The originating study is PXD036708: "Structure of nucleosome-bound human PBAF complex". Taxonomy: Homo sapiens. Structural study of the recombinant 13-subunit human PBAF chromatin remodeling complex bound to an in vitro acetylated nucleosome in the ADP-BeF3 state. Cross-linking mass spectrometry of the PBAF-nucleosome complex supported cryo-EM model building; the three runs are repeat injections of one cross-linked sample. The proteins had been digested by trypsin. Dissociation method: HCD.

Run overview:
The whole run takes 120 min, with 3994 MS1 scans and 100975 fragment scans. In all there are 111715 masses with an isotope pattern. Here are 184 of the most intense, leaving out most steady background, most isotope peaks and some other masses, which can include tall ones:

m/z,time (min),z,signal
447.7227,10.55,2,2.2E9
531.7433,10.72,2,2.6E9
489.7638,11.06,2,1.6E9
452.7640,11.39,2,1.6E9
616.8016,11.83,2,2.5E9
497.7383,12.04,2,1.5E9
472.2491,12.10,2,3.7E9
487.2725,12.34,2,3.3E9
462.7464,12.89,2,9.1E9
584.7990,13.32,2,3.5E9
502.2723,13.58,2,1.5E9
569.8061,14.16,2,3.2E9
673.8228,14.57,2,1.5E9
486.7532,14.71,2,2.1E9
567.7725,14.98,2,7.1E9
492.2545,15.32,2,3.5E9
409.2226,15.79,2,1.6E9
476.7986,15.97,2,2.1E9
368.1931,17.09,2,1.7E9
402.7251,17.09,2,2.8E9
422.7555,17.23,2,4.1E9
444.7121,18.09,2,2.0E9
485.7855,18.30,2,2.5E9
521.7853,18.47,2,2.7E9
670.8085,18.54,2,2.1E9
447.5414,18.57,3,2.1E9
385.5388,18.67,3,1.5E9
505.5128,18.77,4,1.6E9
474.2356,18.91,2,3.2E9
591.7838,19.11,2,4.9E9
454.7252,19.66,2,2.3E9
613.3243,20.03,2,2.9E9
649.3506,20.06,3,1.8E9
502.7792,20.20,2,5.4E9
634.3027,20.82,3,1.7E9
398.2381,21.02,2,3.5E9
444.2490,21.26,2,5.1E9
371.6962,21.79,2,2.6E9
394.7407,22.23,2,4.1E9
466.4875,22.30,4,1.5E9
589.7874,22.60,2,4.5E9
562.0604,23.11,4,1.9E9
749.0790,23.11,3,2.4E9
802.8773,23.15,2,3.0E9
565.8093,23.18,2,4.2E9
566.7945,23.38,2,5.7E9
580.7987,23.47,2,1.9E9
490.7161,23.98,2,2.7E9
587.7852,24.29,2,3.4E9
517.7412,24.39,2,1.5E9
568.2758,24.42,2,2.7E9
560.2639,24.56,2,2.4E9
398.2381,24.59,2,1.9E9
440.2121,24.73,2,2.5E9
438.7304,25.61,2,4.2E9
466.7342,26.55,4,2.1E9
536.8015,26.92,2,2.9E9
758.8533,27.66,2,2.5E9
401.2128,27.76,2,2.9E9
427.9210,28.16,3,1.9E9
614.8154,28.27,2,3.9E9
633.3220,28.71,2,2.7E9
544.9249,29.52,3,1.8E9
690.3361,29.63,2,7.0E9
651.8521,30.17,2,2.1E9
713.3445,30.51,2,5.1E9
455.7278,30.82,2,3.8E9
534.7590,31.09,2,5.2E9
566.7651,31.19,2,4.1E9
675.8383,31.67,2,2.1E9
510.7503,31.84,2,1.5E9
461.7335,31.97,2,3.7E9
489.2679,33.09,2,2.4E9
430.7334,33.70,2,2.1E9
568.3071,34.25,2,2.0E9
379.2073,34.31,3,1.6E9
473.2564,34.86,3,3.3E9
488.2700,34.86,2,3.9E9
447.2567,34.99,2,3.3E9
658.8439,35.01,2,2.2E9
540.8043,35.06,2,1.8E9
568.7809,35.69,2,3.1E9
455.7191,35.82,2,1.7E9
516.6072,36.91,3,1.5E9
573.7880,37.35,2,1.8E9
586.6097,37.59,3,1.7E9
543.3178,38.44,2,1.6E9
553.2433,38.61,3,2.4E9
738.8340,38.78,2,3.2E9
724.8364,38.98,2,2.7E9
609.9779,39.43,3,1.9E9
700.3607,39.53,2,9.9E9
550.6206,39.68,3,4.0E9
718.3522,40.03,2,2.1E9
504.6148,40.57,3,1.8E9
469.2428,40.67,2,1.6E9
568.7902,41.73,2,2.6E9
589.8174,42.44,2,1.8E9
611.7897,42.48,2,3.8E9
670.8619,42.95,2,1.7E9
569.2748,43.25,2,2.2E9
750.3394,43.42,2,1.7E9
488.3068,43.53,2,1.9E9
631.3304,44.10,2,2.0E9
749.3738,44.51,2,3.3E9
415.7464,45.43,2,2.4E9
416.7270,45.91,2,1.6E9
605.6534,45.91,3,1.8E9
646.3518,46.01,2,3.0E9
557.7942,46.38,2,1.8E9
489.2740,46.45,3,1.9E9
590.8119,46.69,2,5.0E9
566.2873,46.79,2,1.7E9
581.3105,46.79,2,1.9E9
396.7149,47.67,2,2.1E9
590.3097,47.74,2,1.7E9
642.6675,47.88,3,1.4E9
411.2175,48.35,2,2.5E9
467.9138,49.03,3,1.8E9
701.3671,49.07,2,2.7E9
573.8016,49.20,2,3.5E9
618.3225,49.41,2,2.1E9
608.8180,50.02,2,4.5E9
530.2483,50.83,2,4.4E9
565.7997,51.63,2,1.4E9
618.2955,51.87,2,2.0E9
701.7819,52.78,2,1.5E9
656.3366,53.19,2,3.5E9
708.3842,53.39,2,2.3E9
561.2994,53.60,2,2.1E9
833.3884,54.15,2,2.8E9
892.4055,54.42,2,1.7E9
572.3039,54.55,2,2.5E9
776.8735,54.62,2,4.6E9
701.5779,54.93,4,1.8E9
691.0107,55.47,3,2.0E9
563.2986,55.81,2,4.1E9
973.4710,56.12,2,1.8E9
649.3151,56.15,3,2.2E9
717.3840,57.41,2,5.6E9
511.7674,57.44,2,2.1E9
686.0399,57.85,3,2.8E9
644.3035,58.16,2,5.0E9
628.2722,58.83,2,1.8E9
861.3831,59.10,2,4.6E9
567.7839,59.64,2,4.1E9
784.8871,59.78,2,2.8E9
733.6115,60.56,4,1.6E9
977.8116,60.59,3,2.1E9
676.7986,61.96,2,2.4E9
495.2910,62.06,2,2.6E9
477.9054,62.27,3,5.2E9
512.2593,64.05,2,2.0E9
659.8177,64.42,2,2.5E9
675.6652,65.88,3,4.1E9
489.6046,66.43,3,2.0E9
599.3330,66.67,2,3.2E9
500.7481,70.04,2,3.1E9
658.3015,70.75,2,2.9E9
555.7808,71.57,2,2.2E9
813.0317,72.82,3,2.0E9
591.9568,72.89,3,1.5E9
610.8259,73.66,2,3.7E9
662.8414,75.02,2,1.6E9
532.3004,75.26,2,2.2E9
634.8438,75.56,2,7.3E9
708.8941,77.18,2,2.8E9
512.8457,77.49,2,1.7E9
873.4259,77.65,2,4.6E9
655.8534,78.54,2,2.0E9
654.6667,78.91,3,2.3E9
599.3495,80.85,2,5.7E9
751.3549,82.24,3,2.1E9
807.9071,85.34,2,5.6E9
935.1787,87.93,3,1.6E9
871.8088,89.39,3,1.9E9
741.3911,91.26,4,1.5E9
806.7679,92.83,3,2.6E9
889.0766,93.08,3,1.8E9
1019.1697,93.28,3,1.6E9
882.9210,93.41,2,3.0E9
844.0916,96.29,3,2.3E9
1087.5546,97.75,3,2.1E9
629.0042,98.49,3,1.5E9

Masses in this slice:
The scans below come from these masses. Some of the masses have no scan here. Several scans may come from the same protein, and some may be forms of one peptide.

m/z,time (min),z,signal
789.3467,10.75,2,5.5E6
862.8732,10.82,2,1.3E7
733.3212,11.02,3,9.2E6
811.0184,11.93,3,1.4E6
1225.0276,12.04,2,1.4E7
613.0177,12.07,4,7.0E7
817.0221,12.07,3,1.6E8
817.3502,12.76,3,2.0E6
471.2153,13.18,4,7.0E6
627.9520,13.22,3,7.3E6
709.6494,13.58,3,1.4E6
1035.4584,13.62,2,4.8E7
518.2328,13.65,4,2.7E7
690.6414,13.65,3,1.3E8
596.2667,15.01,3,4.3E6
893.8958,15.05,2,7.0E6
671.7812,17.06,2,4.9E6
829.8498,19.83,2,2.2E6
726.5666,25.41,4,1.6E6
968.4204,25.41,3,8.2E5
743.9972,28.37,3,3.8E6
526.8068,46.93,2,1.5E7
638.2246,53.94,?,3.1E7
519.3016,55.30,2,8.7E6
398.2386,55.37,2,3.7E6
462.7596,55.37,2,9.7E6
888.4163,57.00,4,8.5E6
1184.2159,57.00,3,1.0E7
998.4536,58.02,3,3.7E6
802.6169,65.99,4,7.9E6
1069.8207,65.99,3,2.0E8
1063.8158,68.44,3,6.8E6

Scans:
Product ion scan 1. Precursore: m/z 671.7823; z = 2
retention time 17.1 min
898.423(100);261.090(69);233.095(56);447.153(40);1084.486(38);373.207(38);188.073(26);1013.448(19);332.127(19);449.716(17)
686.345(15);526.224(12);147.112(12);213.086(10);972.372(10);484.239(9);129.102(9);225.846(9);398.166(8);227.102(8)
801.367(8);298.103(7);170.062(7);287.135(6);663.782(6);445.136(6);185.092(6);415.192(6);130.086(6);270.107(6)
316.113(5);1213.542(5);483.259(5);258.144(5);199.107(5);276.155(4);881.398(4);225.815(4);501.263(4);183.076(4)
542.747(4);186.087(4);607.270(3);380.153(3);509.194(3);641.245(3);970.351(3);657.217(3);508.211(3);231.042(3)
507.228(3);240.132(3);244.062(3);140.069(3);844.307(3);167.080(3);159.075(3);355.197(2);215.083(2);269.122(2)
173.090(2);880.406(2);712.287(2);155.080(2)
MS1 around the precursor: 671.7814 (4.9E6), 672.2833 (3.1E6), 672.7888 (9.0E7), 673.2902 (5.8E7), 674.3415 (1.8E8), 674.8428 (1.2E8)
Top candidate: M[Oxidation]E[Dehydrated]ADPDGQQPEK (very likely, 90%)
Source protein: SWI/SNF complex subunit SMARCC1 (SMARCC1, Q92922)
Interpreted peaks:
mz,ion
129.102,y1-H2O
130.086,y1-NH3
147.112,y1
155.080,internal E[Dehydrated]A-CO
183.076,internal E[Dehydrated]A
185.092,internal DP-CO
186.087,internal GQ
199.107,internal PE-CO
213.086,internal DP
227.102,internal PE
258.144,y2-H2O
270.107,internal PDG
276.155,y2
298.103,internal E[Dehydrated]AD
355.197,y3-H2O
373.207,y3
398.166,internal PDGQ
445.136,b4
449.716,y8 2+
483.259,y4-H2O
484.239,y4-NH3
501.263,y4
507.228,y9 2+
526.224,internal PDGQQ
542.747,y10 2+
657.217,b6
686.345,y6
801.367,y7
880.406,y8-H2O
881.398,y8-NH3
898.423,y8
970.351,b9
1013.448,y9
1084.486,y10

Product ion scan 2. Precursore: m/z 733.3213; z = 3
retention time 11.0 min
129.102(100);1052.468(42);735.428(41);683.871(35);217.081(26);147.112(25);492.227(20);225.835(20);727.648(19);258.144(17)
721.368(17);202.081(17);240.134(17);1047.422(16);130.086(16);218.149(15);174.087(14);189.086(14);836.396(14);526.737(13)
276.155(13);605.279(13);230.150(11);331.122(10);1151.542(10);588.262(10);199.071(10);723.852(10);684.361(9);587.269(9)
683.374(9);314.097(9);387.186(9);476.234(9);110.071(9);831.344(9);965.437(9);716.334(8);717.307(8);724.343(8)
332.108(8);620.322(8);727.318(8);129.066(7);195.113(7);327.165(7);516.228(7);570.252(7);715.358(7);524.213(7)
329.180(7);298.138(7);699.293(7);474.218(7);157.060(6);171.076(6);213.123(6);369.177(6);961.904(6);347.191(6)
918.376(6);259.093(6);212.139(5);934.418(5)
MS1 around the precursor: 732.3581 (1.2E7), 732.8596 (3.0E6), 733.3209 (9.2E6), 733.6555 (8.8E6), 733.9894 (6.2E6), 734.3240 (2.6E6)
Top candidate: NSEKEQDSEVSEDTKSEEK (near certain, 99%)
Source protein: SWI/SNF complex subunit SMARCC1 (SMARCC1, Q92922)
Interpreted peaks:
mz,ion
129.102,y1-H2O
130.086,y1-NH3
147.112,y1
174.087,a2
189.086,internal SE-CO
199.071,internal SE-H2O
202.081,b2
212.139,internal TK-H2O
217.081,internal SE
230.150,internal TK
258.144,y2-H2O
259.093,internal EE
276.155,y2
314.097,b3-NH3
331.122,b3
332.108,internal DSE
387.186,y3-H2O
474.218,y4-H2O
492.227,y4
524.213,b9 2+
526.737,y9 2+
570.252,b5-H2O
588.262,b5
620.322,y5
699.293,b6-NH3
721.368,y6
727.318,precursor-H2O 3+
727.648,precursor-NH3 3+
831.344,b7
836.396,y7
918.376,b8
934.418,y16 2+
961.904,b17 2+
965.437,y8
1047.422,b9
1052.468,y9
1151.542,y10

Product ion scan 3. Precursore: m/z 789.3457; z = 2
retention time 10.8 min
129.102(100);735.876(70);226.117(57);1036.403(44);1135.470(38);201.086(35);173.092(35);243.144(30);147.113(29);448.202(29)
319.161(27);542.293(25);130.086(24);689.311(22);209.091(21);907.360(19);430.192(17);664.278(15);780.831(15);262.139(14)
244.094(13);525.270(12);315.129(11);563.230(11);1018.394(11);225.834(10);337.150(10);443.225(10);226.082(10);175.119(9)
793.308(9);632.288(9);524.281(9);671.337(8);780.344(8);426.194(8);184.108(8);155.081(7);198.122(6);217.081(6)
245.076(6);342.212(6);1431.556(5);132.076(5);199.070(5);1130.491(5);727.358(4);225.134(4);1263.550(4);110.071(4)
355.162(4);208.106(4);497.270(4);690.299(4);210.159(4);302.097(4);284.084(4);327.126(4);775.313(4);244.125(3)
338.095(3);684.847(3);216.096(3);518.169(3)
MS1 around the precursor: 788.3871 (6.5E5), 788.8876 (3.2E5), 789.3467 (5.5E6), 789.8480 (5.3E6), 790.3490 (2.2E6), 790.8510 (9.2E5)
Top candidate: AENKVENETDEGDK (near certain, 99%)
Source protein: SWI/SNF complex subunit SMARCC1 (SMARCC1, Q92922)
Interpreted peaks:
mz,ion
129.102,y1-H2O
130.086,y1-NH3
147.113,y1
173.092,a2
199.070,internal TD-H2O
201.086,b2
216.096,internal EN-CO
217.081,internal TD
226.082,internal EN-H2O
243.144,internal NK
244.094,internal EN
244.125,y2-H2O
245.076,internal DE
262.139,y2
302.097,internal DEG
315.129,b3
319.161,y3
342.212,internal NKV
426.194,b4-NH3
430.192,y4-H2O
443.225,b4
448.202,y4
524.281,b5-H2O
525.270,b5-NH3
542.293,b5
563.230,y5
632.288,y11 2+
664.278,y6
671.337,b6
689.311,y12 2+
775.313,y7-H2O
780.344,precursor-H2O 2+
780.831,precursor-NH3 2+
907.360,y8
1018.394,y9-H2O
1036.403,y9
1130.491,b10
1135.470,y10

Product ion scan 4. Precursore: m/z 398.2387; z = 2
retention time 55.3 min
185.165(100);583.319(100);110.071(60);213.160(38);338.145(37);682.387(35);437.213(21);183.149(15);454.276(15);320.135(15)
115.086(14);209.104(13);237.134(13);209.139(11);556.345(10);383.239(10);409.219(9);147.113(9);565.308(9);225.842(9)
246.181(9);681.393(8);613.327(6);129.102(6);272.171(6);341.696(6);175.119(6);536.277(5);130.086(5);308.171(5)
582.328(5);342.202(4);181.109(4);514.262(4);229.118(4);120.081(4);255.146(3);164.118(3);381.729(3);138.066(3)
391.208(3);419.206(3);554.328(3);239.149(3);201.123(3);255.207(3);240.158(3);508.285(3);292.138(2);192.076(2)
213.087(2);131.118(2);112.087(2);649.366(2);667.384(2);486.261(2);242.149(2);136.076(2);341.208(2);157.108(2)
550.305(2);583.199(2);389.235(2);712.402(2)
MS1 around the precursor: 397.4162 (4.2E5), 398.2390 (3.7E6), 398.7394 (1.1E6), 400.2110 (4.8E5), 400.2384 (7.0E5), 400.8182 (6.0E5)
Top candidate: LVEAHVK (near certain, 99%)
Source protein: SWI/SNF complex subunit SMARCC1 (SMARCC1, Q92922)
Interpreted peaks:
mz,ion
110.071,imm H
129.102,y1-H2O
130.086,y1-NH3
147.113,y1
181.109,internal AH-CO
185.165,a2
201.123,internal VE-CO
209.104,internal AH
209.139,internal HV-CO
213.160,b2
229.118,internal VE
237.134,internal HV
246.181,y2
308.171,internal AHV
320.135,internal EAH-H2O
338.145,internal EAH
341.696,y6 2+
342.202,b3
383.239,y3
389.235,precursor-H2O 2+
437.213,internal VEAH
454.276,y4
565.308,y5-H2O
583.319,y5
649.366,b6
682.387,y6

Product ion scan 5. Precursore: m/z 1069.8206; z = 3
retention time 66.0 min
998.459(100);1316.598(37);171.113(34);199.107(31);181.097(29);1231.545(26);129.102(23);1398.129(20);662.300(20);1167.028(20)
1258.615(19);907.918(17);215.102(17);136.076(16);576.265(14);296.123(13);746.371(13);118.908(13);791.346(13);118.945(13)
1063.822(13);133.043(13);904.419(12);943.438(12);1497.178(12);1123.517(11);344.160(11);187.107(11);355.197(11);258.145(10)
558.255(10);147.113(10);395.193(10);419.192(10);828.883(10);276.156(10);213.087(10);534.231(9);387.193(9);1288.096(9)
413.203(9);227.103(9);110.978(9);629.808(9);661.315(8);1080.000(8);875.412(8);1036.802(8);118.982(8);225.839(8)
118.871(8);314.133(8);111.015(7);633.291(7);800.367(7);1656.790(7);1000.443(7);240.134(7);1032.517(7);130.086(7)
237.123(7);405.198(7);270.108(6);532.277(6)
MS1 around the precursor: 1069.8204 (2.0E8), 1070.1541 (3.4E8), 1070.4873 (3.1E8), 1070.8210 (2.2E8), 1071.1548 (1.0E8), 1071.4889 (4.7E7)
Top candidate: VDPTYGLESSC[Carbamidomethyl]IAGTGPDEPEKLEGAEEEK (near certain, 99%)
Source protein: SWI/SNF complex subunit SMARCC1 (SMARCC1, Q92922)
Interpreted peaks:
mz,ion
129.102,y1-H2O
130.086,y1-NH3
133.043,imm C(cam)
136.076,imm Y
147.113,y1
171.113,internal GL
181.097,internal PT-H2O
187.107,a2
199.107,internal PT
213.087,internal DP
215.102,b2
227.103,internal EP
258.145,y2-H2O
270.108,internal GPD
276.156,y2
296.123,internal DPT-H2O
314.133,internal DPT
355.197,internal PEK
387.193,y3-H2O
395.193,b4-H2O
405.198,y3
413.203,b4
419.192,internal PTYG
532.277,internal PTYGL
534.231,y4
558.255,b5-H2O
576.265,b5
629.808,y11 2+
633.291,b6
661.315,internal PTYGLE
662.300,y6
746.371,b7
791.346,y7
800.367,y14 2+
828.883,y15 2+
875.412,b8
904.419,y8
907.918,y17 2+
943.438,y18 2+
998.459,y28 3+
1032.517,y9
1036.802,y29 3+
1063.822,precursor-H2O 3+
1080.000,y20 2+
1123.517,y21 2+
1167.028,y22 2+
1231.545,y23 2+
1258.615,y11
1288.096,y24 2+
1316.598,y25 2+
1398.129,y26 2+
1497.178,y28 2+

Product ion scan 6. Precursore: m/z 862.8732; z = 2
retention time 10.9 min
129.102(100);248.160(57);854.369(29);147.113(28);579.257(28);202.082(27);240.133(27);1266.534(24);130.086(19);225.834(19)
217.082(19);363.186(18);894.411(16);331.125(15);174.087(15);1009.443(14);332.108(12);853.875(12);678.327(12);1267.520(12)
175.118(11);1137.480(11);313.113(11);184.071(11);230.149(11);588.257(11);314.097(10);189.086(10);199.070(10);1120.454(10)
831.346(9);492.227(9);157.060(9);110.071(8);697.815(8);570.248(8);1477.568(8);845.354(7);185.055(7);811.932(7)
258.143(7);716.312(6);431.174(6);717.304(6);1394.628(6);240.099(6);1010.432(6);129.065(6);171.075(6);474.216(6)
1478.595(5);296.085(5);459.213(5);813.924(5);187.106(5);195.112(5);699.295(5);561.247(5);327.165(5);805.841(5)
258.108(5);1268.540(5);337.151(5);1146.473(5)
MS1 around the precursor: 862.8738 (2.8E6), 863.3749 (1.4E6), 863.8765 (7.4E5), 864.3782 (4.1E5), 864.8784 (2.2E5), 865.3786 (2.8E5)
Against scan 2, this peptide measures about 473.21 Da lighter. Shared peaks include scan 2's b2, b3, b5, b7 and y1. Moved by the same mass: scan 2's y6 to 248.160 (y2 here), y7 to 363.186 (y3 here), y8 to 492.227 (y4 here), y9 to 579.257 (y5 here), y10 to 678.327 (y6 here).
Top candidate: NSEKEQDSEVSEDTK (near certain, 99%)
Source protein: SWI/SNF complex subunit SMARCC1 (SMARCC1, Q92922)
Interpreted peaks:
mz,ion
129.102,y1-H2O
130.086,y1-NH3
147.113,y1
174.087,a2
184.071,b2-H2O
185.055,b2-NH3
187.106,internal VS
189.086,internal SE-CO
199.070,internal SE-H2O
202.082,b2
217.082,internal SE
230.149,y2-H2O
240.133,internal EK-H2O
248.160,y2
258.108,internal EQ
258.143,internal EK
313.113,b3-H2O
314.097,b3-NH3
331.125,b3
332.108,internal DSE
363.186,y3
431.174,internal DSEV
459.213,b4
474.216,y4-H2O
492.227,y4
561.247,y5-H2O
570.248,b5-H2O
579.257,y5
588.257,b5
678.327,y6
697.815,y12 2+
699.295,b6-NH3
716.312,b6
805.841,y14 2+
831.346,b7
853.875,precursor-H2O 2+
854.369,precursor-NH3 2+
894.411,y8
1009.443,y9
1120.454,y10-NH3
1137.480,y10
1146.473,b10
1266.534,y11
1394.628,y12
1477.568,b13

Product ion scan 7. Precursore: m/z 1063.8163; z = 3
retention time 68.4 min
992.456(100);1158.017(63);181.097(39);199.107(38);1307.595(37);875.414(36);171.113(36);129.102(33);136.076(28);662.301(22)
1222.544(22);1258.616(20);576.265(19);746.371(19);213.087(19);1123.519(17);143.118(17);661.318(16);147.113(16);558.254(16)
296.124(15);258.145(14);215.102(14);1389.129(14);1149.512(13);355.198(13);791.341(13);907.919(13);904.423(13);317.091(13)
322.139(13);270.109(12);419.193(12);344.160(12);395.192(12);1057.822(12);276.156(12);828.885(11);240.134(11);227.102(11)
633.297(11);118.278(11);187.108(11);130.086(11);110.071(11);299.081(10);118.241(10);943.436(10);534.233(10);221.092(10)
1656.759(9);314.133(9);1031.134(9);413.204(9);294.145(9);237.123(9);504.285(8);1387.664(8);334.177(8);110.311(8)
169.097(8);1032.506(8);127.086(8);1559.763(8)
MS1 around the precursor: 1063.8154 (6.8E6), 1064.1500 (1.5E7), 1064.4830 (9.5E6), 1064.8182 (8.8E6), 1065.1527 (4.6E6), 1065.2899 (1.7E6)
Compared with scan 5, this peptide measures about 18.01 Da lighter. Shared peaks include scan 5's y6, y7, y8, y11, y15 2+, y17 2+, y18 2+ and y21 2+. Moved by the same mass, divided by the ion's charge: scan 5's y22 2+ to 1158.017, y23 2+ to 1222.544, y25 2+ to 1307.595, y26 2+ to 1389.129, y28 3+ to 992.456.
Top candidate: VDPTYGLES[Dehydrated]SC[Carbamidomethyl]IAGTGPDEPEKLEGAEEEK (likely, 75%); VDPTYGLESS[Dehydrated]C[Carbamidomethyl]IAGTGPDEPEKLEGAEEEK (long shot, 10%)
Source protein: SWI/SNF complex subunit SMARCC1 (SMARCC1, Q92922)
Interpreted peaks for the leading candidate:
mz,ion
129.102,y1-H2O
130.086,y1-NH3
136.076,imm Y
143.118,internal GL-CO
147.113,y1
171.113,internal GL
181.097,internal PT-H2O
187.108,a2
199.107,internal PT
213.087,internal DP
215.102,b2
221.092,internal YG
227.102,internal EP
258.145,y2-H2O
270.109,internal GPD
276.156,y2
294.145,b3-H2O
296.124,internal DPT-H2O
299.081,internal S[Dehydrated]SC[Carbamidomethyl]-H2O
314.133,internal DPT
317.091,internal S[Dehydrated]SC[Carbamidomethyl]
322.139,internal TYG
334.177,internal YGL
355.198,internal PEK
395.192,b4-H2O
413.204,b4
419.193,internal PTYG
558.254,b5-H2O
576.265,b5
661.318,internal PTYGLE
662.301,y6
746.371,b7
791.341,y7
828.885,y15 2+
875.414,b8
904.423,y8
907.919,y17 2+
943.436,y18 2+
992.456,y28 3+
1057.822,precursor-H2O 3+
1123.519,y21 2+
1149.512,y22-NH3 2+
1158.017,y22 2+
1222.544,y23 2+
1258.616,y11
1307.595,y25 2+
1387.664,y12
1389.129,y26 2+
1656.759,y15

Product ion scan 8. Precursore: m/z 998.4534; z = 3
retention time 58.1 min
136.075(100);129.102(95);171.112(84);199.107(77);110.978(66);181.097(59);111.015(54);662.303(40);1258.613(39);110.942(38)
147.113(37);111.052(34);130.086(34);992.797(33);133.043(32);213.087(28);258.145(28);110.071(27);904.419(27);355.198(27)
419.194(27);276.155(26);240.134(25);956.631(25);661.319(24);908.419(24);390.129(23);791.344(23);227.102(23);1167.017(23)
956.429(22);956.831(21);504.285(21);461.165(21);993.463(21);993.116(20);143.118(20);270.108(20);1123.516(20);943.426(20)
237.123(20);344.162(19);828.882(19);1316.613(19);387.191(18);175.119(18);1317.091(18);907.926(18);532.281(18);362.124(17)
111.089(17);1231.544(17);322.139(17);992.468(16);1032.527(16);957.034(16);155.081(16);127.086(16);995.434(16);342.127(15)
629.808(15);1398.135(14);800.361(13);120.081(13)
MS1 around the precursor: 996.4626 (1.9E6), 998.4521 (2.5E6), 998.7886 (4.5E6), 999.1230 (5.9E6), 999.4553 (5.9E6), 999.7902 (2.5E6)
Compared with scan 5, the neutral mass is about 214.10 Da lighter. Shared peaks include that scan's y15 2+, y17 2+, y18 2+, y21 2+, y22 2+, y23 2+, y25 2+ and y26 2+. Shifted by that mass: scan 5's b4 to 199.107 (b2 here), b6 to 419.194 (b4 here), b7 to 532.281 (b5 here), b8 to 661.319 (b6 here).
Top candidate: PTYGLESSC[Carbamidomethyl]IAGTGPDEPEKLEGAEEEK (near certain, 99%)
Source protein: SWI/SNF complex subunit SMARCC1 (SMARCC1, Q92922)
Interpreted peaks:
mz,ion
127.086,internal GP-CO
129.102,y1-H2O
130.086,y1-NH3
133.043,imm C(cam)
136.075,imm Y
147.113,y1
155.081,internal GP
171.112,a2
181.097,b2-H2O
199.107,b2
213.087,internal PD
227.102,internal EP
258.145,y2-H2O
270.108,internal GPD
276.155,y2
322.139,internal TYG
342.127,internal PDE
344.162,b3-H2O
355.198,internal PEK
387.191,y3-H2O
419.194,b4
504.285,a5
532.281,b5
629.808,y11 2+
661.319,b6
662.303,y6
791.344,y7
800.361,y14 2+
828.882,y15 2+
904.419,y8
907.926,y17 2+
943.426,y18 2+
992.468,precursor-H2O 3+
992.797,precursor-NH3 3+
995.434,b9
1032.527,y9
1123.516,y21 2+
1167.017,y22 2+
1231.544,y23 2+
1258.613,y11
1316.613,y25 2+
1398.135,y26 2+

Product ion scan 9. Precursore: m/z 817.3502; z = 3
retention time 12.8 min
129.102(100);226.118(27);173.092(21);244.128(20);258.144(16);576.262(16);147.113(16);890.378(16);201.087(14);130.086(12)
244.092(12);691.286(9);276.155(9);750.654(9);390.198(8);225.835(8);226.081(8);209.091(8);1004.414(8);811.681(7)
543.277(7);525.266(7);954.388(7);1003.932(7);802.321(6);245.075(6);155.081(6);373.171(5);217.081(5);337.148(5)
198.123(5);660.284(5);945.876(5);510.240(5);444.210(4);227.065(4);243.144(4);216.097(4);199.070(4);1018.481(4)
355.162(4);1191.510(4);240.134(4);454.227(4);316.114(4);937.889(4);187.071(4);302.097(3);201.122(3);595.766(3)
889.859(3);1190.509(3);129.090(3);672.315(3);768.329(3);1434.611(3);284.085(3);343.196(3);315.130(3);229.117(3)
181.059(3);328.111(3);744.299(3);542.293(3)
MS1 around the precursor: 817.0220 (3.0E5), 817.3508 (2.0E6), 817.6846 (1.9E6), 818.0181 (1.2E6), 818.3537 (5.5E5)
Top candidate: AEN[Deamidated]KVENETDEGDKAQDGENEK (near certain, 98%)
Source protein: SWI/SNF complex subunit SMARCC1 (SMARCC1, Q92922)
Interpreted peaks:
mz,ion
129.102,y1-H2O
130.086,y1-NH3
147.113,y1
173.092,a2
187.071,internal EG
199.070,internal TD-H2O
201.087,b2
201.122,internal VE-CO
216.097,internal EN-CO
217.081,internal TD
226.081,internal EN-H2O
227.065,internal EN[Deamidated]-H2O
229.117,internal VE
244.092,internal EN
244.128,internal N[Deamidated]K
245.075,internal EN[Deamidated]
258.144,y2-H2O
276.155,y2
302.097,internal DEG
315.130,internal AQD
316.114,b3
337.148,y6-H2O 2+
343.196,internal N[Deamidated]KV
373.171,y3-NH3
390.198,y3
444.210,b4
525.266,b5-H2O
543.277,b5
576.262,y5
595.766,y11 2+
660.284,y12 2+
672.315,b6
691.286,y6
750.654,y20 3+
768.329,y14 2+
802.321,y7-NH3
811.681,precursor-NH3 3+
889.859,y16 2+
890.378,y8
937.889,b17 2+
945.876,y17-NH3 2+
954.388,y17 2+
1003.932,y18 2+
1018.481,y9
1190.509,y11
1191.510,y11 iso1
1434.611,y13

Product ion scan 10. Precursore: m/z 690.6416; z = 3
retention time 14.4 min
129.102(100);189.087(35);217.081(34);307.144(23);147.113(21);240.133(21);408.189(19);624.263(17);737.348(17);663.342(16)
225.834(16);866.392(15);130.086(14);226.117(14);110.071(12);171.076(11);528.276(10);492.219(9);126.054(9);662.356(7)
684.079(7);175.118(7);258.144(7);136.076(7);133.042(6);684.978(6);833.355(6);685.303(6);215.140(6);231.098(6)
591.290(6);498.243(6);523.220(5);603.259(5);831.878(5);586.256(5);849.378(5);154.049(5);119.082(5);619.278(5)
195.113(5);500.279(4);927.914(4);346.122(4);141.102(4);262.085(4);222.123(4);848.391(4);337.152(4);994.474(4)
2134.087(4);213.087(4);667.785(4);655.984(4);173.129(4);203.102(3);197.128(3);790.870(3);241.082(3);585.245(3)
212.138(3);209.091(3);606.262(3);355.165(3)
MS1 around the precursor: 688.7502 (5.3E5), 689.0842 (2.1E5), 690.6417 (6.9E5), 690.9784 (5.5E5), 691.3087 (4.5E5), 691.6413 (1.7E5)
Top candidate: SEEKETEENKELTDTC[Carbamidomethyl]K (near certain, 99%)
Source protein: SWI/SNF complex subunit SMARCC1 (SMARCC1, Q92922)
Interpreted peaks:
mz,ion
129.102,y1-H2O
130.086,y1-NH3
133.042,imm C(cam)
147.113,y1
189.087,a2
217.081,b2
307.144,y2
346.122,b3
408.189,y3
523.220,y4
585.245,b5-H2O
603.259,b5
606.262,y5-H2O
624.263,y5
684.978,precursor-NH3 3+
737.348,y6
831.878,b14 2+
833.355,b7
848.391,y7-H2O
849.378,y7-NH3
866.392,y7
994.474,y8

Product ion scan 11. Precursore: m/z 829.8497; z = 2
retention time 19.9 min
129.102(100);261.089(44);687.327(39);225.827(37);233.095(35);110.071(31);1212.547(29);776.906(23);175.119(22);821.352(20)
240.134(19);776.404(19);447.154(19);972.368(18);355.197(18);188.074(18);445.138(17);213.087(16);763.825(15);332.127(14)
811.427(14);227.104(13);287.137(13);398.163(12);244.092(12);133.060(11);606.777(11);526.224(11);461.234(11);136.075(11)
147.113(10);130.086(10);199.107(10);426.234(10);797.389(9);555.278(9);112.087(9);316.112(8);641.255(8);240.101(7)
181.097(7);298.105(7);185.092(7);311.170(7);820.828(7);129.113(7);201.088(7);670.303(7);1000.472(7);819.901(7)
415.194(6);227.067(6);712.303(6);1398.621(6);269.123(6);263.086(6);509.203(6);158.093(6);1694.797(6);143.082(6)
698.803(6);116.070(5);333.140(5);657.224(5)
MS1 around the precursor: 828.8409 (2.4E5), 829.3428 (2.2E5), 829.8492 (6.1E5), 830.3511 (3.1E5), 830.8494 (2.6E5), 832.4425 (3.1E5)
Top candidate: MEADPDGQQPEKAEN (near certain, 99%)
Source protein: SWI/SNF complex subunit SMARCC1 (SMARCC1, Q92922)
Interpreted peaks:
mz,ion
133.060,y1
233.095,a2
244.092,y2-H2O
261.089,b2
316.112,y3-NH3
332.127,b3
333.140,y3
355.197,internal PEK
398.163,internal PDGQ
426.234,internal PEKA
447.154,b4
461.234,y4
526.224,internal PDGQQ
555.278,internal PEKAE
606.777,y11 2+
670.303,y6-NH3
687.327,y6
763.825,b14 2+
972.368,b9
1000.472,y9
1212.547,y11
1398.621,y13

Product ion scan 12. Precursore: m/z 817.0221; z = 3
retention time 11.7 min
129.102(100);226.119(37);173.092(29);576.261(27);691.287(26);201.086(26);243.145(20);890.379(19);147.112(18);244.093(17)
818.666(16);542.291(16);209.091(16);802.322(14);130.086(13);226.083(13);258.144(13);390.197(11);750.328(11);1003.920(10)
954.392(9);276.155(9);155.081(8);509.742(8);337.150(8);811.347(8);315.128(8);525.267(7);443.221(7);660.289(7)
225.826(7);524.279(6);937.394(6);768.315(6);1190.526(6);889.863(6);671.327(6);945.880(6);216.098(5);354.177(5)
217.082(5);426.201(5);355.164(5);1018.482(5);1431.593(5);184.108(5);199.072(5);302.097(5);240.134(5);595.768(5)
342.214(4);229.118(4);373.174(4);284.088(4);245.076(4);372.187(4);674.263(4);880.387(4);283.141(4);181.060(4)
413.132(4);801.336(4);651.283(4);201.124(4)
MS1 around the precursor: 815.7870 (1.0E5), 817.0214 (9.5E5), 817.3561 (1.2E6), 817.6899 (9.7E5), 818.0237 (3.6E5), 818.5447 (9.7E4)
Relative to scan 9, this peptide measures about 0.98 Da lighter. The peaks in common include that scan's y9, y11, y11 2+, y12 2+, y14 2+, y16 2+, y17 2+ and y18 2+. Shifted by that mass, divided by the ion's charge: that scan's b3 to 315.128, b4 to 443.221, b5 to 542.291, b6 to 671.327, b17 2+ to 937.394.
Top candidate: AENKVENETDEGDKAQDGENEK (near certain, 99%)
Source protein: SWI/SNF complex subunit SMARCC1 (SMARCC1, Q92922)
Interpreted peaks:
mz,ion
129.102,y1-H2O
130.086,y1-NH3
147.112,y1
173.092,a2
199.072,internal TD-H2O
201.086,b2
201.124,internal VE-CO
216.098,internal EN-CO
217.082,internal TD
226.083,internal EN-H2O
229.118,internal VE
243.145,internal NK
244.093,internal EN
245.076,internal DE
258.144,y2-H2O
276.155,y2
284.088,internal DEG-H2O
302.097,internal DEG
315.128,b3
342.214,internal NKV
372.187,y3-H2O
373.174,y3-NH3
390.197,y3
426.201,b4-NH3
443.221,b4
509.742,y9 2+
524.279,b5-H2O
525.267,b5-NH3
542.291,b5
576.261,y5
595.768,y11 2+
651.283,y12-H2O 2+
660.289,y12 2+
671.327,b6
674.263,y6-NH3
691.287,y6
750.328,y20 3+
768.315,y14 2+
801.336,y7-H2O
802.322,y7-NH3
811.347,precursor-NH3 3+
889.863,y16 2+
890.379,y8
937.394,b17 2+
945.880,y17-NH3 2+
954.392,y17 2+
1003.920,y18 2+
1018.482,y9
1190.526,y11
1431.593,b13

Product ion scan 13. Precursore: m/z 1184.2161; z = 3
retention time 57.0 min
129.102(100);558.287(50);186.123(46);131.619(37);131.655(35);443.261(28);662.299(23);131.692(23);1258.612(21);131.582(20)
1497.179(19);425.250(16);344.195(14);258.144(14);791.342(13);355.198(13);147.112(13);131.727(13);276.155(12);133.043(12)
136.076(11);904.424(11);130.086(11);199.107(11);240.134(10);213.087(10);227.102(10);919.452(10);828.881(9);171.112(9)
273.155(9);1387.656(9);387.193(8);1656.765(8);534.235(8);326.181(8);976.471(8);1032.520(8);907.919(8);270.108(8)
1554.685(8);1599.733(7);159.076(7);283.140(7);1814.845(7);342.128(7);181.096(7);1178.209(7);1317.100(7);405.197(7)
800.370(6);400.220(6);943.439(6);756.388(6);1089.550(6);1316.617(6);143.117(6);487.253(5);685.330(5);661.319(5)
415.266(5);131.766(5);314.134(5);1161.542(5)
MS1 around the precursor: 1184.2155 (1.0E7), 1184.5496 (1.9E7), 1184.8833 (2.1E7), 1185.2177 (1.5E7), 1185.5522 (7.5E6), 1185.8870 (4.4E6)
Against scan 5, this peptide measures about 343.19 Da heavier. Shared peaks include that scan's y8, y9, y11, y14 2+, y15 2+, y17 2+, y18 2+ and y28 2+. Moved by the same mass: scan 5's b2 to 558.287 (b6 here), b4 to 756.388 (b8 here), b5 to 919.452 (b9 here), b6 to 976.471 (b10 here), b7 to 1089.550 (b11 here).
Top candidate: ASGKVDPTYGLESSC[Carbamidomethyl]IAGTGPDEPEKLEGAEEEK (near certain, 99%)
Source protein: SWI/SNF complex subunit SMARCC1 (SMARCC1, Q92922)
Interpreted peaks:
mz,ion
129.102,y1-H2O
130.086,y1-NH3
133.043,imm C(cam)
136.076,imm Y
143.117,internal GL-CO
147.112,y1
159.076,b2
171.112,internal GL
181.096,internal PT-H2O
186.123,internal GK
199.107,internal PT
213.087,internal DP
227.102,internal EP
258.144,y2-H2O
270.108,internal GPD
273.155,internal SGK
276.155,y2
314.134,internal DPT
326.181,b4-H2O
342.128,internal PDE
344.195,b4
355.198,internal PEK
400.220,internal GKVD
405.197,y3
415.266,a5
425.250,b5-H2O
443.261,b5
534.235,y4
558.287,b6
661.319,internal PTYGLE
662.299,y6
685.330,y12-H2O 2+
756.388,b8
791.342,y7
800.370,y14 2+
828.881,y15 2+
904.424,y8
907.919,y17 2+
919.452,b9
943.439,y18 2+
976.471,b10
1032.520,y9
1089.550,b11
1178.209,precursor-H2O 3+
1258.612,y11
1387.656,y12
1497.179,y28 2+
1554.685,y29 2+
1599.733,y14
1656.765,y15

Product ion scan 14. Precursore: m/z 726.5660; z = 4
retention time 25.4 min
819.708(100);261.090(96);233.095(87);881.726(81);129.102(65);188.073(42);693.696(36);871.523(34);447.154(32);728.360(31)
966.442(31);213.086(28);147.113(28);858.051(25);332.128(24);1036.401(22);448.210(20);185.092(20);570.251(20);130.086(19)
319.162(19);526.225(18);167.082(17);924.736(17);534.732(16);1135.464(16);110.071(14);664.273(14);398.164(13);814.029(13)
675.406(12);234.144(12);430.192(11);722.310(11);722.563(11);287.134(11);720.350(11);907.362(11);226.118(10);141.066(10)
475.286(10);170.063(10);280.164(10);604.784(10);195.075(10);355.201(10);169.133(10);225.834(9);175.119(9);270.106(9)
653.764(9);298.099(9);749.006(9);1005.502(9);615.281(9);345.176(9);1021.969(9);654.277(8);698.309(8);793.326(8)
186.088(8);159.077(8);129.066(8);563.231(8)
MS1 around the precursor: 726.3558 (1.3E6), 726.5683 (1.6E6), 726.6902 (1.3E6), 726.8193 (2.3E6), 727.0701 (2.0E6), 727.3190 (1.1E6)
Relative to scan 11, this peptide measures about 1244.55 Da heavier. The peaks in common include scan 11's b2, b3 and b4.
Top candidate: MEADPDGQQPEKAENKVENETDEGDK (near certain, 99%)
Source protein: SWI/SNF complex subunit SMARCC1 (SMARCC1, Q92922)
Interpreted peaks:
mz,ion
129.102,y1-H2O
130.086,y1-NH3
147.113,y1
185.092,internal DP-CO
186.088,internal GQ
213.086,internal DP
226.118,internal QP
233.095,a2
261.090,b2
270.106,internal PDG
319.162,y3
332.128,b3
398.164,internal PDGQ
430.192,y4-H2O
447.154,b4
448.210,y4
526.225,internal PDGQQ
563.231,y5
664.273,y6
722.310,precursor-NH3 4+
722.563,precursor-NH3 4+ iso1
749.006,y20 3+
793.326,y7
819.708,y22 3+
858.051,y23 3+
881.726,y24 3+
907.362,y8
924.736,y25 3+
966.442,y17 2+
1021.969,y18-NH3 2+
1036.401,y9
1135.464,y10

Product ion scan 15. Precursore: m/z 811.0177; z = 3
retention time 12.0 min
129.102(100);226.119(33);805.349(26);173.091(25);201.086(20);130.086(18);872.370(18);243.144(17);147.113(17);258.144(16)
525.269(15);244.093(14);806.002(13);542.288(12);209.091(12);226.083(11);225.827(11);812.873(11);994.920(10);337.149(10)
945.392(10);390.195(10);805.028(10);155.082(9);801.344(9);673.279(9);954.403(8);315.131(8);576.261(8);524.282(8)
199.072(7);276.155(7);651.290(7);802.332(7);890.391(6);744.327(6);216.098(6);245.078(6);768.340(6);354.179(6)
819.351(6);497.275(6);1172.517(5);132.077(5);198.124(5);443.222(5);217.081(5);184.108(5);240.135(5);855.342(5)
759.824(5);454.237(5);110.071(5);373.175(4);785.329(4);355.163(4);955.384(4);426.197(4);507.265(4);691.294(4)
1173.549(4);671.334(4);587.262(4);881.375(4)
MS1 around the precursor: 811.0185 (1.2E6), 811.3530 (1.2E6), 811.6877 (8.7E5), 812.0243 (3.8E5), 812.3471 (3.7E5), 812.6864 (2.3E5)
Top candidate: none found

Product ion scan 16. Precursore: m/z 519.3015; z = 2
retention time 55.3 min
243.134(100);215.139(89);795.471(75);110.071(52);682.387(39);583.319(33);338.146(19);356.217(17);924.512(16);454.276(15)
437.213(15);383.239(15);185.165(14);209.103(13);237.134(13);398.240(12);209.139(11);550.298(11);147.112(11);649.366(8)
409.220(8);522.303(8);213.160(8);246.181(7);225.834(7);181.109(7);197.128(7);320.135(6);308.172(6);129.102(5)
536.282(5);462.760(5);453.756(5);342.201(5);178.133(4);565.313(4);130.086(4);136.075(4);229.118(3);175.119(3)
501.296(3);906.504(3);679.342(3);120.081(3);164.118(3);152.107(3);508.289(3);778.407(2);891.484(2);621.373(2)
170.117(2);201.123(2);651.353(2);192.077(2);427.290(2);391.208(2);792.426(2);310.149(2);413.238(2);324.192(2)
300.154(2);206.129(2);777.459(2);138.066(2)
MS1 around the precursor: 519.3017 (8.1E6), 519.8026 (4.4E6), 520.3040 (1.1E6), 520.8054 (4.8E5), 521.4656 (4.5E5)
Compared with scan 4, this peptide measures about 242.13 Da heavier. The peaks in common include scan 4's y1, y2, y3, y4, y5 and y6. Moved by the same mass, divided by the ion's charge: scan 4's b6 to 891.484 (b8 here), y6 2+ to 462.760 (y8 2+ here).
Top candidate: LELVEAHVK (near certain, 99%)
Source protein: SWI/SNF complex subunit SMARCC1 (SMARCC1, Q92922)
Interpreted peaks:
mz,ion
110.071,imm H
129.102,y1-H2O
130.086,y1-NH3
147.112,y1
181.109,internal AH-CO
185.165,internal LV-CO
201.123,internal VE-CO
209.103,internal AH
209.139,internal HV-CO
213.160,internal LV
215.139,a2
229.118,internal VE
237.134,internal HV
243.134,b2
246.181,y2
300.154,internal VEA
308.172,internal AHV
320.135,internal EAH-H2O
324.192,internal ELV-H2O
338.146,internal EAH
342.201,internal ELV
356.217,b3
383.239,y3
398.240,y7 2+
413.238,internal LVEA
437.213,internal VEAH
453.756,y8-H2O 2+
454.276,y4
462.760,y8 2+
565.313,y5-H2O
583.319,y5
682.387,y6
777.459,y7-H2O
792.426,b7
795.471,y7
891.484,b8
906.504,y8-H2O
924.512,y8

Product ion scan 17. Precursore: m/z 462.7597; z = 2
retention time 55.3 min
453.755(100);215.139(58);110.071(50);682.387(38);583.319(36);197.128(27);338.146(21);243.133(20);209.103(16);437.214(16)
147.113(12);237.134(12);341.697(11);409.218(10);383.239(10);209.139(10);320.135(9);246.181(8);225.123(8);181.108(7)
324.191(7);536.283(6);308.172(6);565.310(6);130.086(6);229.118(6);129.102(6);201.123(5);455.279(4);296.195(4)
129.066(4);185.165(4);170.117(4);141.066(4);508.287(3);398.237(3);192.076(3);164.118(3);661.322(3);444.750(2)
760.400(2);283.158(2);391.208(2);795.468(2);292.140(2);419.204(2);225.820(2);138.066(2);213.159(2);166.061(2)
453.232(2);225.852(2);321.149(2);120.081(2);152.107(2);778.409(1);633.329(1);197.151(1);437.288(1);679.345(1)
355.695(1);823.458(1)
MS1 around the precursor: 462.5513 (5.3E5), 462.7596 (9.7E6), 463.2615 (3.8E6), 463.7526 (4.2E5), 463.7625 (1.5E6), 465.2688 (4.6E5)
Against scan 16, the neutral mass is about 113.08 Da lighter. Shared peaks include scan 16's y1, y2, y3, y5, y6, y7 and y7 2+. Shifted by that mass: scan 16's b3 to 243.133 (b2 here), b7 to 679.345 (b6 here), b8 to 778.409 (b7 here).
Top candidate: ELVEAHVK (near certain, 99%)
Source protein: SWI/SNF complex subunit SMARCC1 (SMARCC1, Q92922)
Interpreted peaks:
mz,ion
110.071,imm H
129.102,y1-H2O
130.086,y1-NH3
147.113,y1
181.108,internal AH-CO
185.165,internal LV-CO
201.123,internal VE-CO
209.103,internal AH
209.139,internal HV-CO
213.159,internal LV
215.139,a2
225.123,b2-H2O
229.118,internal VE
237.134,internal HV
243.133,b2
246.181,y2
283.158,y5-H2O 2+
308.172,internal AHV
320.135,internal EAH-H2O
324.191,b3-H2O
338.146,internal EAH
341.697,y6 2+
383.239,y3
398.237,y7 2+
437.214,internal VEAH
453.232,b4-H2O
453.755,precursor-H2O 2+
565.310,y5-H2O
583.319,y5
679.345,b6
682.387,y6
760.400,b7-H2O
778.409,b7
795.468,y7

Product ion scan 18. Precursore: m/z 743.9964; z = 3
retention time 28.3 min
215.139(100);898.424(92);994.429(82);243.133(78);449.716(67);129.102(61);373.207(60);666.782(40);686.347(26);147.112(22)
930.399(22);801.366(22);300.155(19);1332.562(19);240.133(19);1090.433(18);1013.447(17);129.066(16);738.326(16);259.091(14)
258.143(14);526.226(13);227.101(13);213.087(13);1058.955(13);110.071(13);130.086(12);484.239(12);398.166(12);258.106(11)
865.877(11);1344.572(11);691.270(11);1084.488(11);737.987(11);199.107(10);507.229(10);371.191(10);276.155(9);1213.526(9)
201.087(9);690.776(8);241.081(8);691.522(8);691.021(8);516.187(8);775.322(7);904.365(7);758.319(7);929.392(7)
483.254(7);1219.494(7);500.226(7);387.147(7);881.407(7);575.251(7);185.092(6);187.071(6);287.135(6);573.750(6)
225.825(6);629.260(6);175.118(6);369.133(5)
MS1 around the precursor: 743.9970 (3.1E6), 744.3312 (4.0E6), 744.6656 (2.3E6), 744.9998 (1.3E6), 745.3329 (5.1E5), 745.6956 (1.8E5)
Relative to scan 1, the neutral mass is about 887.42 Da heavier. Shared peaks include that scan's y3, y6, y7, y8, y8 2+, y9, y9 2+ and y10. Moved by the same mass: scan 1's b4 to 1332.562 (b12 here).
Top candidate: LEGAEEEKMEADPDGQQPEK (near certain, 99%)
Source protein: SWI/SNF complex subunit SMARCC1 (SMARCC1, Q92922)
Interpreted peaks:
mz,ion
129.066,internal GA
129.102,y1-H2O
130.086,y1-NH3
147.112,y1
185.092,internal DP-CO
187.071,internal EG
199.107,internal PE-CO
201.087,internal AE
213.087,internal DP
215.139,a2
227.101,internal PE
241.081,internal EE-H2O
243.133,b2
258.106,internal EGA
258.143,y2-H2O
259.091,internal EE
276.155,y2
300.155,b3
371.191,b4
373.207,y3
387.147,internal EGAE
398.166,internal PDGQ
449.716,y8 2+
483.254,y4-H2O
484.239,y4-NH3
507.229,y9 2+
526.226,internal PDGQQ
573.750,b10 2+
666.782,b12 2+
686.347,y6
737.987,precursor-H2O 3+
738.326,precursor-NH3 3+
758.319,b7
801.366,y7
865.877,y15 2+
898.424,y8
929.392,b17 2+
930.399,y16 2+
994.429,y18 2+
1013.447,y9
1058.955,y19 2+
1084.488,y10
1213.526,y11
1332.562,b12
1344.572,y12

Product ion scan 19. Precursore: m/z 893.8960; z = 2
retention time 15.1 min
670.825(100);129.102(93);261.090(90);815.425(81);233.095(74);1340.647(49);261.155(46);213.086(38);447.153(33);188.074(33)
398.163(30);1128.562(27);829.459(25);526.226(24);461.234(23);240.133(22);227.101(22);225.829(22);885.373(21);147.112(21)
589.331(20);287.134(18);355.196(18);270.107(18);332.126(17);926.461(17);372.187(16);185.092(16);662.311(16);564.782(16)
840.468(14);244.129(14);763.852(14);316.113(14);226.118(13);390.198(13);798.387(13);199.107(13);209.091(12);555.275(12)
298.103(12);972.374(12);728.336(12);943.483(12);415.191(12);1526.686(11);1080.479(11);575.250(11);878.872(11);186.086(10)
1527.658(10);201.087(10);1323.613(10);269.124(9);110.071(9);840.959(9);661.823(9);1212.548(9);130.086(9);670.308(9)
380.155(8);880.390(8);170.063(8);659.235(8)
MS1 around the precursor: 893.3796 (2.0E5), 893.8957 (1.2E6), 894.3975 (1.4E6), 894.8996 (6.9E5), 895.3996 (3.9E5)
Against scan 11, the neutral mass is about 128.09 Da heavier. Recurring here: scan 11's b2, b3, b4 and b9. Shifted by that mass: scan 11's y1 to 261.155 (y2 here), y3 to 461.234 (y4 here), y4 to 589.331 (y5 here), y6 to 815.425 (y7 here), y9 to 1128.562 (y10 here).
Top candidate: MEADPDGQQPEKAENK (near certain, 99%)
Source protein: SWI/SNF complex subunit SMARCC1 (SMARCC1, Q92922)
Interpreted peaks:
mz,ion
129.102,y1-H2O
130.086,y1-NH3
147.112,y1
185.092,internal DP-CO
186.086,internal GQ
199.107,internal PE-CO
201.087,internal EA
209.091,internal PE-H2O
213.086,internal DP
226.118,internal QP
227.101,internal PE
233.095,a2
244.129,y2-NH3
261.090,b2
261.155,y2
270.107,internal PDG
298.103,internal EAD-H2O
316.113,internal EAD
332.126,b3
355.196,internal PEK
372.187,y3-H2O
390.198,y3
398.163,internal PDGQ
447.153,b4
461.234,y4
526.226,internal PDGQQ
555.275,internal PEKAE
564.782,y10 2+
589.331,y5
659.235,b6
661.823,y12-H2O 2+
662.311,y12-NH3 2+
670.825,y12 2+
728.336,y13 2+
763.852,y14 2+
798.387,y7-NH3
815.425,y7
885.373,precursor-NH3 2+
926.461,y8-NH3
943.483,y8
972.374,b9
1128.562,y10
1323.613,y12-NH3
1340.647,y12
1526.686,y14

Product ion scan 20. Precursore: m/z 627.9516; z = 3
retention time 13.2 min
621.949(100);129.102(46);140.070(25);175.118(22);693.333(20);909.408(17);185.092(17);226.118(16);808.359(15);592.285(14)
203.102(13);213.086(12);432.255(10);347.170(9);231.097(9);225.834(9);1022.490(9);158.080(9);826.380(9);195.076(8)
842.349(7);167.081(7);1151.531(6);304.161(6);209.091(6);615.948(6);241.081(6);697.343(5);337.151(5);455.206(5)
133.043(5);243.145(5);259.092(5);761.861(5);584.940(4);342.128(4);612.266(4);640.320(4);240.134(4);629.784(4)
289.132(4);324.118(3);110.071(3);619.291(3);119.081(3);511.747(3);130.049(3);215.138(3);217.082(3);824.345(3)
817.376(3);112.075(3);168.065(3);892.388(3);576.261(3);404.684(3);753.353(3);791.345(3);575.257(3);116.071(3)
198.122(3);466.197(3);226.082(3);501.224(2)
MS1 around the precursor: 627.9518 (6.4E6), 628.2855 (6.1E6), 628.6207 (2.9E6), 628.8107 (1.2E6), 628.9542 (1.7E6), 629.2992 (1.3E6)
Top candidate: ETEENKELTDTC[Carbamidomethyl]KER (near certain, 99%)
Source protein: SWI/SNF complex subunit SMARCC1 (SMARCC1, Q92922)
Interpreted peaks:
mz,ion
133.043,imm C(cam)
175.118,y1
203.102,a2
213.086,b2-H2O
215.138,internal LT
217.082,internal TD
231.097,b2
241.081,internal EE-H2O
243.145,internal NK
259.092,internal EE
289.132,internal C[Carbamidomethyl]K
304.161,y2
342.128,b3-H2O
347.170,y5 2+
404.684,y6 2+
432.255,y3
455.206,y7 2+
511.747,y8 2+
575.257,y4-NH3
584.940,y14 3+
592.285,y4
621.949,precursor-H2O 3+
640.320,y10 2+
693.333,y5
697.343,y11 2+
753.353,y12-NH3 2+
761.861,y12 2+
808.359,y6
817.376,y13-H2O 2+
826.380,y13 2+
842.349,b7-H2O
892.388,y7-NH3
909.408,y7
1022.490,y8
1151.531,y9

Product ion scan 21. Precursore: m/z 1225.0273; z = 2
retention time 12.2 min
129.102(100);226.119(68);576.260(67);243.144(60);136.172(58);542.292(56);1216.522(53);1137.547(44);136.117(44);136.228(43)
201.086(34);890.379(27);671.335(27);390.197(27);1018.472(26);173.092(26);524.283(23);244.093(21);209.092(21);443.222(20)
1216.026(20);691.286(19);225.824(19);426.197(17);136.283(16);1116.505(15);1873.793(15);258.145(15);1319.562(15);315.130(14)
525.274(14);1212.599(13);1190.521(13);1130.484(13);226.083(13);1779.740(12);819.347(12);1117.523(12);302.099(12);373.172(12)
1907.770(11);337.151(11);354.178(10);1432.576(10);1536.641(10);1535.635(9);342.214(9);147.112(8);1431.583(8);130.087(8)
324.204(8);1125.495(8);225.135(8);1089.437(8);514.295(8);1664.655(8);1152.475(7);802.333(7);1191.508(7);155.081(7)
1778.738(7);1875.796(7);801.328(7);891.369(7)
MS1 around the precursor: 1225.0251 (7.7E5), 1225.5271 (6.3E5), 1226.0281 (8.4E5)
The same neutral mass as scan 12, in a different charge state. Shared peaks include scan 12's b13, y1, y3, y5, y6, y8, y9 and y11.
Top candidate: AENKVENETDEGDKAQDGENEK (near certain, 99%)
Source protein: SWI/SNF complex subunit SMARCC1 (SMARCC1, Q92922)
Interpreted peaks:
mz,ion
129.102,y1-H2O
130.087,y1-NH3
147.112,y1
173.092,a2
201.086,b2
226.083,internal EN-H2O
243.144,internal NK
244.093,internal EN
258.145,y2-H2O
302.099,internal DEG
315.130,b3
342.214,internal NKV
373.172,y3-NH3
390.197,y3
426.197,b4-NH3
443.222,b4
514.295,a5
524.283,b5-H2O
542.292,b5
576.260,y5
671.335,b6
691.286,y6
801.328,y7-H2O
802.333,y7-H2O iso1
819.347,y7
890.379,y8
1018.472,y9
1130.484,b10
1190.521,y11
1216.026,precursor-H2O 2+
1216.522,precursor-NH3 2+
1319.562,y12
1431.583,b13
1432.576,b13 iso1
1535.635,y14
1536.641,y14 iso1
1778.738,y16
1779.740,y16 iso1
1873.793,b17
1907.770,y17

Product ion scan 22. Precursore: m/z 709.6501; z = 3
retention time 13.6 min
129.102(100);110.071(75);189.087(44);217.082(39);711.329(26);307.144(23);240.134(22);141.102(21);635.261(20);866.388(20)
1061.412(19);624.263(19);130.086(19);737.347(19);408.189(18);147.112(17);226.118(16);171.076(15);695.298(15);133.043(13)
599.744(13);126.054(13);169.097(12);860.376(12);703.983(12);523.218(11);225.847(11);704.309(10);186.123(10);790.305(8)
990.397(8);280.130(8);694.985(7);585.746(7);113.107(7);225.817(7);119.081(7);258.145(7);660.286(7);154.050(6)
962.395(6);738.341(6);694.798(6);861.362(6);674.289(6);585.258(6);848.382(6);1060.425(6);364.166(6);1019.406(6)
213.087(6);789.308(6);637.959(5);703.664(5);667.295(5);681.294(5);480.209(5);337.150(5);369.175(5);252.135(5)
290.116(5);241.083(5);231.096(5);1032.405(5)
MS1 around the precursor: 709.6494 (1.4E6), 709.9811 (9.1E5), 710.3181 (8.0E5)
Top candidate: SEEKETEENK[Carbamidomethyl]ELTDTC[Carbamidomethyl]K (toss-up, 45%); SEEK[Carbamidomethyl]ETEENKELTDTC[Carbamidomethyl]K (long shot, 10%); SEEKETEE[Carbamidomethyl]NKELTDTC[Carbamidomethyl]K (long shot, 5%); SEEKETE[Carbamidomethyl]ENKELTDTC[Carbamidomethyl]K (long shot, 5%)
Source protein: SWI/SNF complex subunit SMARCC1 (SMARCC1, Q92922), if the peptide is right
Interpreted peaks for the leading candidate:
mz,ion
129.102,y1-H2O
130.086,y1-NH3
133.043,imm C(cam)
147.112,y1
189.087,a2
217.082,b2
290.116,y2-NH3
307.144,y2
369.175,y6 2+
408.189,y3
523.218,y4
624.263,y5
703.983,precursor-NH3 3+
704.309,b6
737.347,y6
848.382,y7-H2O
860.376,b14 2+
866.388,y7
962.395,b8

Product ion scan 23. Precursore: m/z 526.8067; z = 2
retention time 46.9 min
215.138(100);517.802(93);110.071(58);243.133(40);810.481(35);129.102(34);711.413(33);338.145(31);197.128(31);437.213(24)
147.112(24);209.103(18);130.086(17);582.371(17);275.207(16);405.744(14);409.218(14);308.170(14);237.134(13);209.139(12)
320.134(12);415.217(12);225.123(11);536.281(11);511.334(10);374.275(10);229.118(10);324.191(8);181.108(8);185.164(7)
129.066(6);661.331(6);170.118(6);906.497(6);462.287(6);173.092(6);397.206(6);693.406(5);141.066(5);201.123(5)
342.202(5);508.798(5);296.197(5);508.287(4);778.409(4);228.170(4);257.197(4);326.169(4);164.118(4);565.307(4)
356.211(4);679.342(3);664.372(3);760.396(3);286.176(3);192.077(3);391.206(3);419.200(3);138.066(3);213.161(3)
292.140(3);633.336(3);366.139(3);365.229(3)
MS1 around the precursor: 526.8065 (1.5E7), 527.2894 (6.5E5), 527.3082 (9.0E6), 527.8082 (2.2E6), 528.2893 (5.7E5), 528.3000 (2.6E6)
Against scan 17, the neutral mass is about 128.09 Da heavier. Recurring here: scan 17's b2, b6, b7 and y1. Shifted by that mass, divided by the ion's charge: that scan's y2 to 374.275 (y3 here), y3 to 511.334 (y4 here), y5 to 711.413 (y6 here), y6 to 810.481 (y7 here), y6 2+ to 405.744 (y7 2+ here).
Top candidate: ELVEAHVKK (near certain, 99%)
Source protein: SWI/SNF complex subunit SMARCC1 (SMARCC1, Q92922)
Interpreted peaks:
mz,ion
110.071,imm H
129.102,y1-H2O
130.086,y1-NH3
147.112,y1
181.108,internal AH-CO
185.164,internal LV-CO
201.123,internal VE-CO
209.103,internal AH
209.139,internal HV-CO
213.161,internal LV
215.138,a2
225.123,b2-H2O
228.170,internal VK
229.118,internal VE
237.134,internal HV
243.133,b2
257.197,y2-H2O
275.207,y2
308.170,internal AHV
320.134,internal EAH-H2O
324.191,b3-H2O
338.145,internal EAH
342.202,b3
356.211,y6 2+
365.229,internal HVK
374.275,y3
405.744,y7 2+
437.213,internal VEAH
462.287,y8 2+
511.334,y4
517.802,precursor-H2O 2+
582.371,y5
661.331,b6-H2O
679.342,b6
693.406,y6-H2O
711.413,y6
760.396,b7-H2O
778.409,b7
810.481,y7
906.497,b8

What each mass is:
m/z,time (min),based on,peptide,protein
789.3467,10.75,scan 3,AENKVENETDEGDK,SMARCC1
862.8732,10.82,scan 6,NSEKEQDSEVSEDTK,SMARCC1
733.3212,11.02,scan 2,NSEKEQDSEVSEDTKSEEK,SMARCC1
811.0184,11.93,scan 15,unassigned,-
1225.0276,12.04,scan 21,AENKVENETDEGDKAQDGENEK,SMARCC1
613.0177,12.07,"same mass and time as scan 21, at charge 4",AENKVENETDEGDKAQDGENEK,SMARCC1
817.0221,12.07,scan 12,AENKVENETDEGDKAQDGENEK,SMARCC1
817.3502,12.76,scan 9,AEN[Deamidated]KVENETDEGDKAQDGENEK,SMARCC1
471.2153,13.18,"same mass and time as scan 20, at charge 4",ETEENKELTDTC[Carbamidomethyl]KER,SMARCC1
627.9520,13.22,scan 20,ETEENKELTDTC[Carbamidomethyl]KER,SMARCC1
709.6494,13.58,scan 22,SEEKETEENK[Carbamidomethyl]ELTDTC[Carbamidomethyl]K (only a guess),"SMARCC1, if the peptide is right"
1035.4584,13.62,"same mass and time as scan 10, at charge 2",SEEKETEENKELTDTC[Carbamidomethyl]K,SMARCC1
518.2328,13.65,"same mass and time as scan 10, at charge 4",SEEKETEENKELTDTC[Carbamidomethyl]K,SMARCC1
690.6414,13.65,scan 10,SEEKETEENKELTDTC[Carbamidomethyl]K,SMARCC1
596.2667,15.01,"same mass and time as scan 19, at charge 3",MEADPDGQQPEKAENK,SMARCC1
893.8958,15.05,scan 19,MEADPDGQQPEKAENK,SMARCC1
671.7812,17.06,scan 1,M[Oxidation]E[Dehydrated]ADPDGQQPEK,SMARCC1
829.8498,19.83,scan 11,MEADPDGQQPEKAEN,SMARCC1
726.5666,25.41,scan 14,MEADPDGQQPEKAENKVENETDEGDK,SMARCC1
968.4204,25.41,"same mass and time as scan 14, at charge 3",MEADPDGQQPEKAENKVENETDEGDK,SMARCC1
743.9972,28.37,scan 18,LEGAEEEKMEADPDGQQPEK,SMARCC1
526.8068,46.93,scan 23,ELVEAHVKK,SMARCC1
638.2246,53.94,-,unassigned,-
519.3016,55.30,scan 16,LELVEAHVK,SMARCC1
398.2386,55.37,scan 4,LVEAHVK,SMARCC1
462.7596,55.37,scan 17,ELVEAHVK,SMARCC1
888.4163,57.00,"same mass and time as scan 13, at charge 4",ASGKVDPTYGLESSC[Carbamidomethyl]IAGTGPDEPEKLEGAEEEK,SMARCC1
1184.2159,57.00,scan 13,ASGKVDPTYGLESSC[Carbamidomethyl]IAGTGPDEPEKLEGAEEEK,SMARCC1
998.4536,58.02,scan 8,PTYGLESSC[Carbamidomethyl]IAGTGPDEPEKLEGAEEEK,SMARCC1
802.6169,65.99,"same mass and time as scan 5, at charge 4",VDPTYGLESSC[Carbamidomethyl]IAGTGPDEPEKLEGAEEEK,SMARCC1
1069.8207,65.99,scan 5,VDPTYGLESSC[Carbamidomethyl]IAGTGPDEPEKLEGAEEEK,SMARCC1
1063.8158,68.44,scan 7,VDPTYGLES[Dehydrated]SC[Carbamidomethyl]IAGTGPDEPEKLEGAEEEK (site uncertain),SMARCC1

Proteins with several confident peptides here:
- Scans 1, 2, 3, 4, 5, 6, 7, 8, 9, 10, 11, 12, 13, 14, 16, 17, 18, 19, 20, 21 and 23: 18 peptides of SWI/SNF complex subunit SMARCC1 (SMARCC1, Q92922). These scans cover residues 731-740 and 747-848 of its 1105 residues. Scan 22 may belong here too.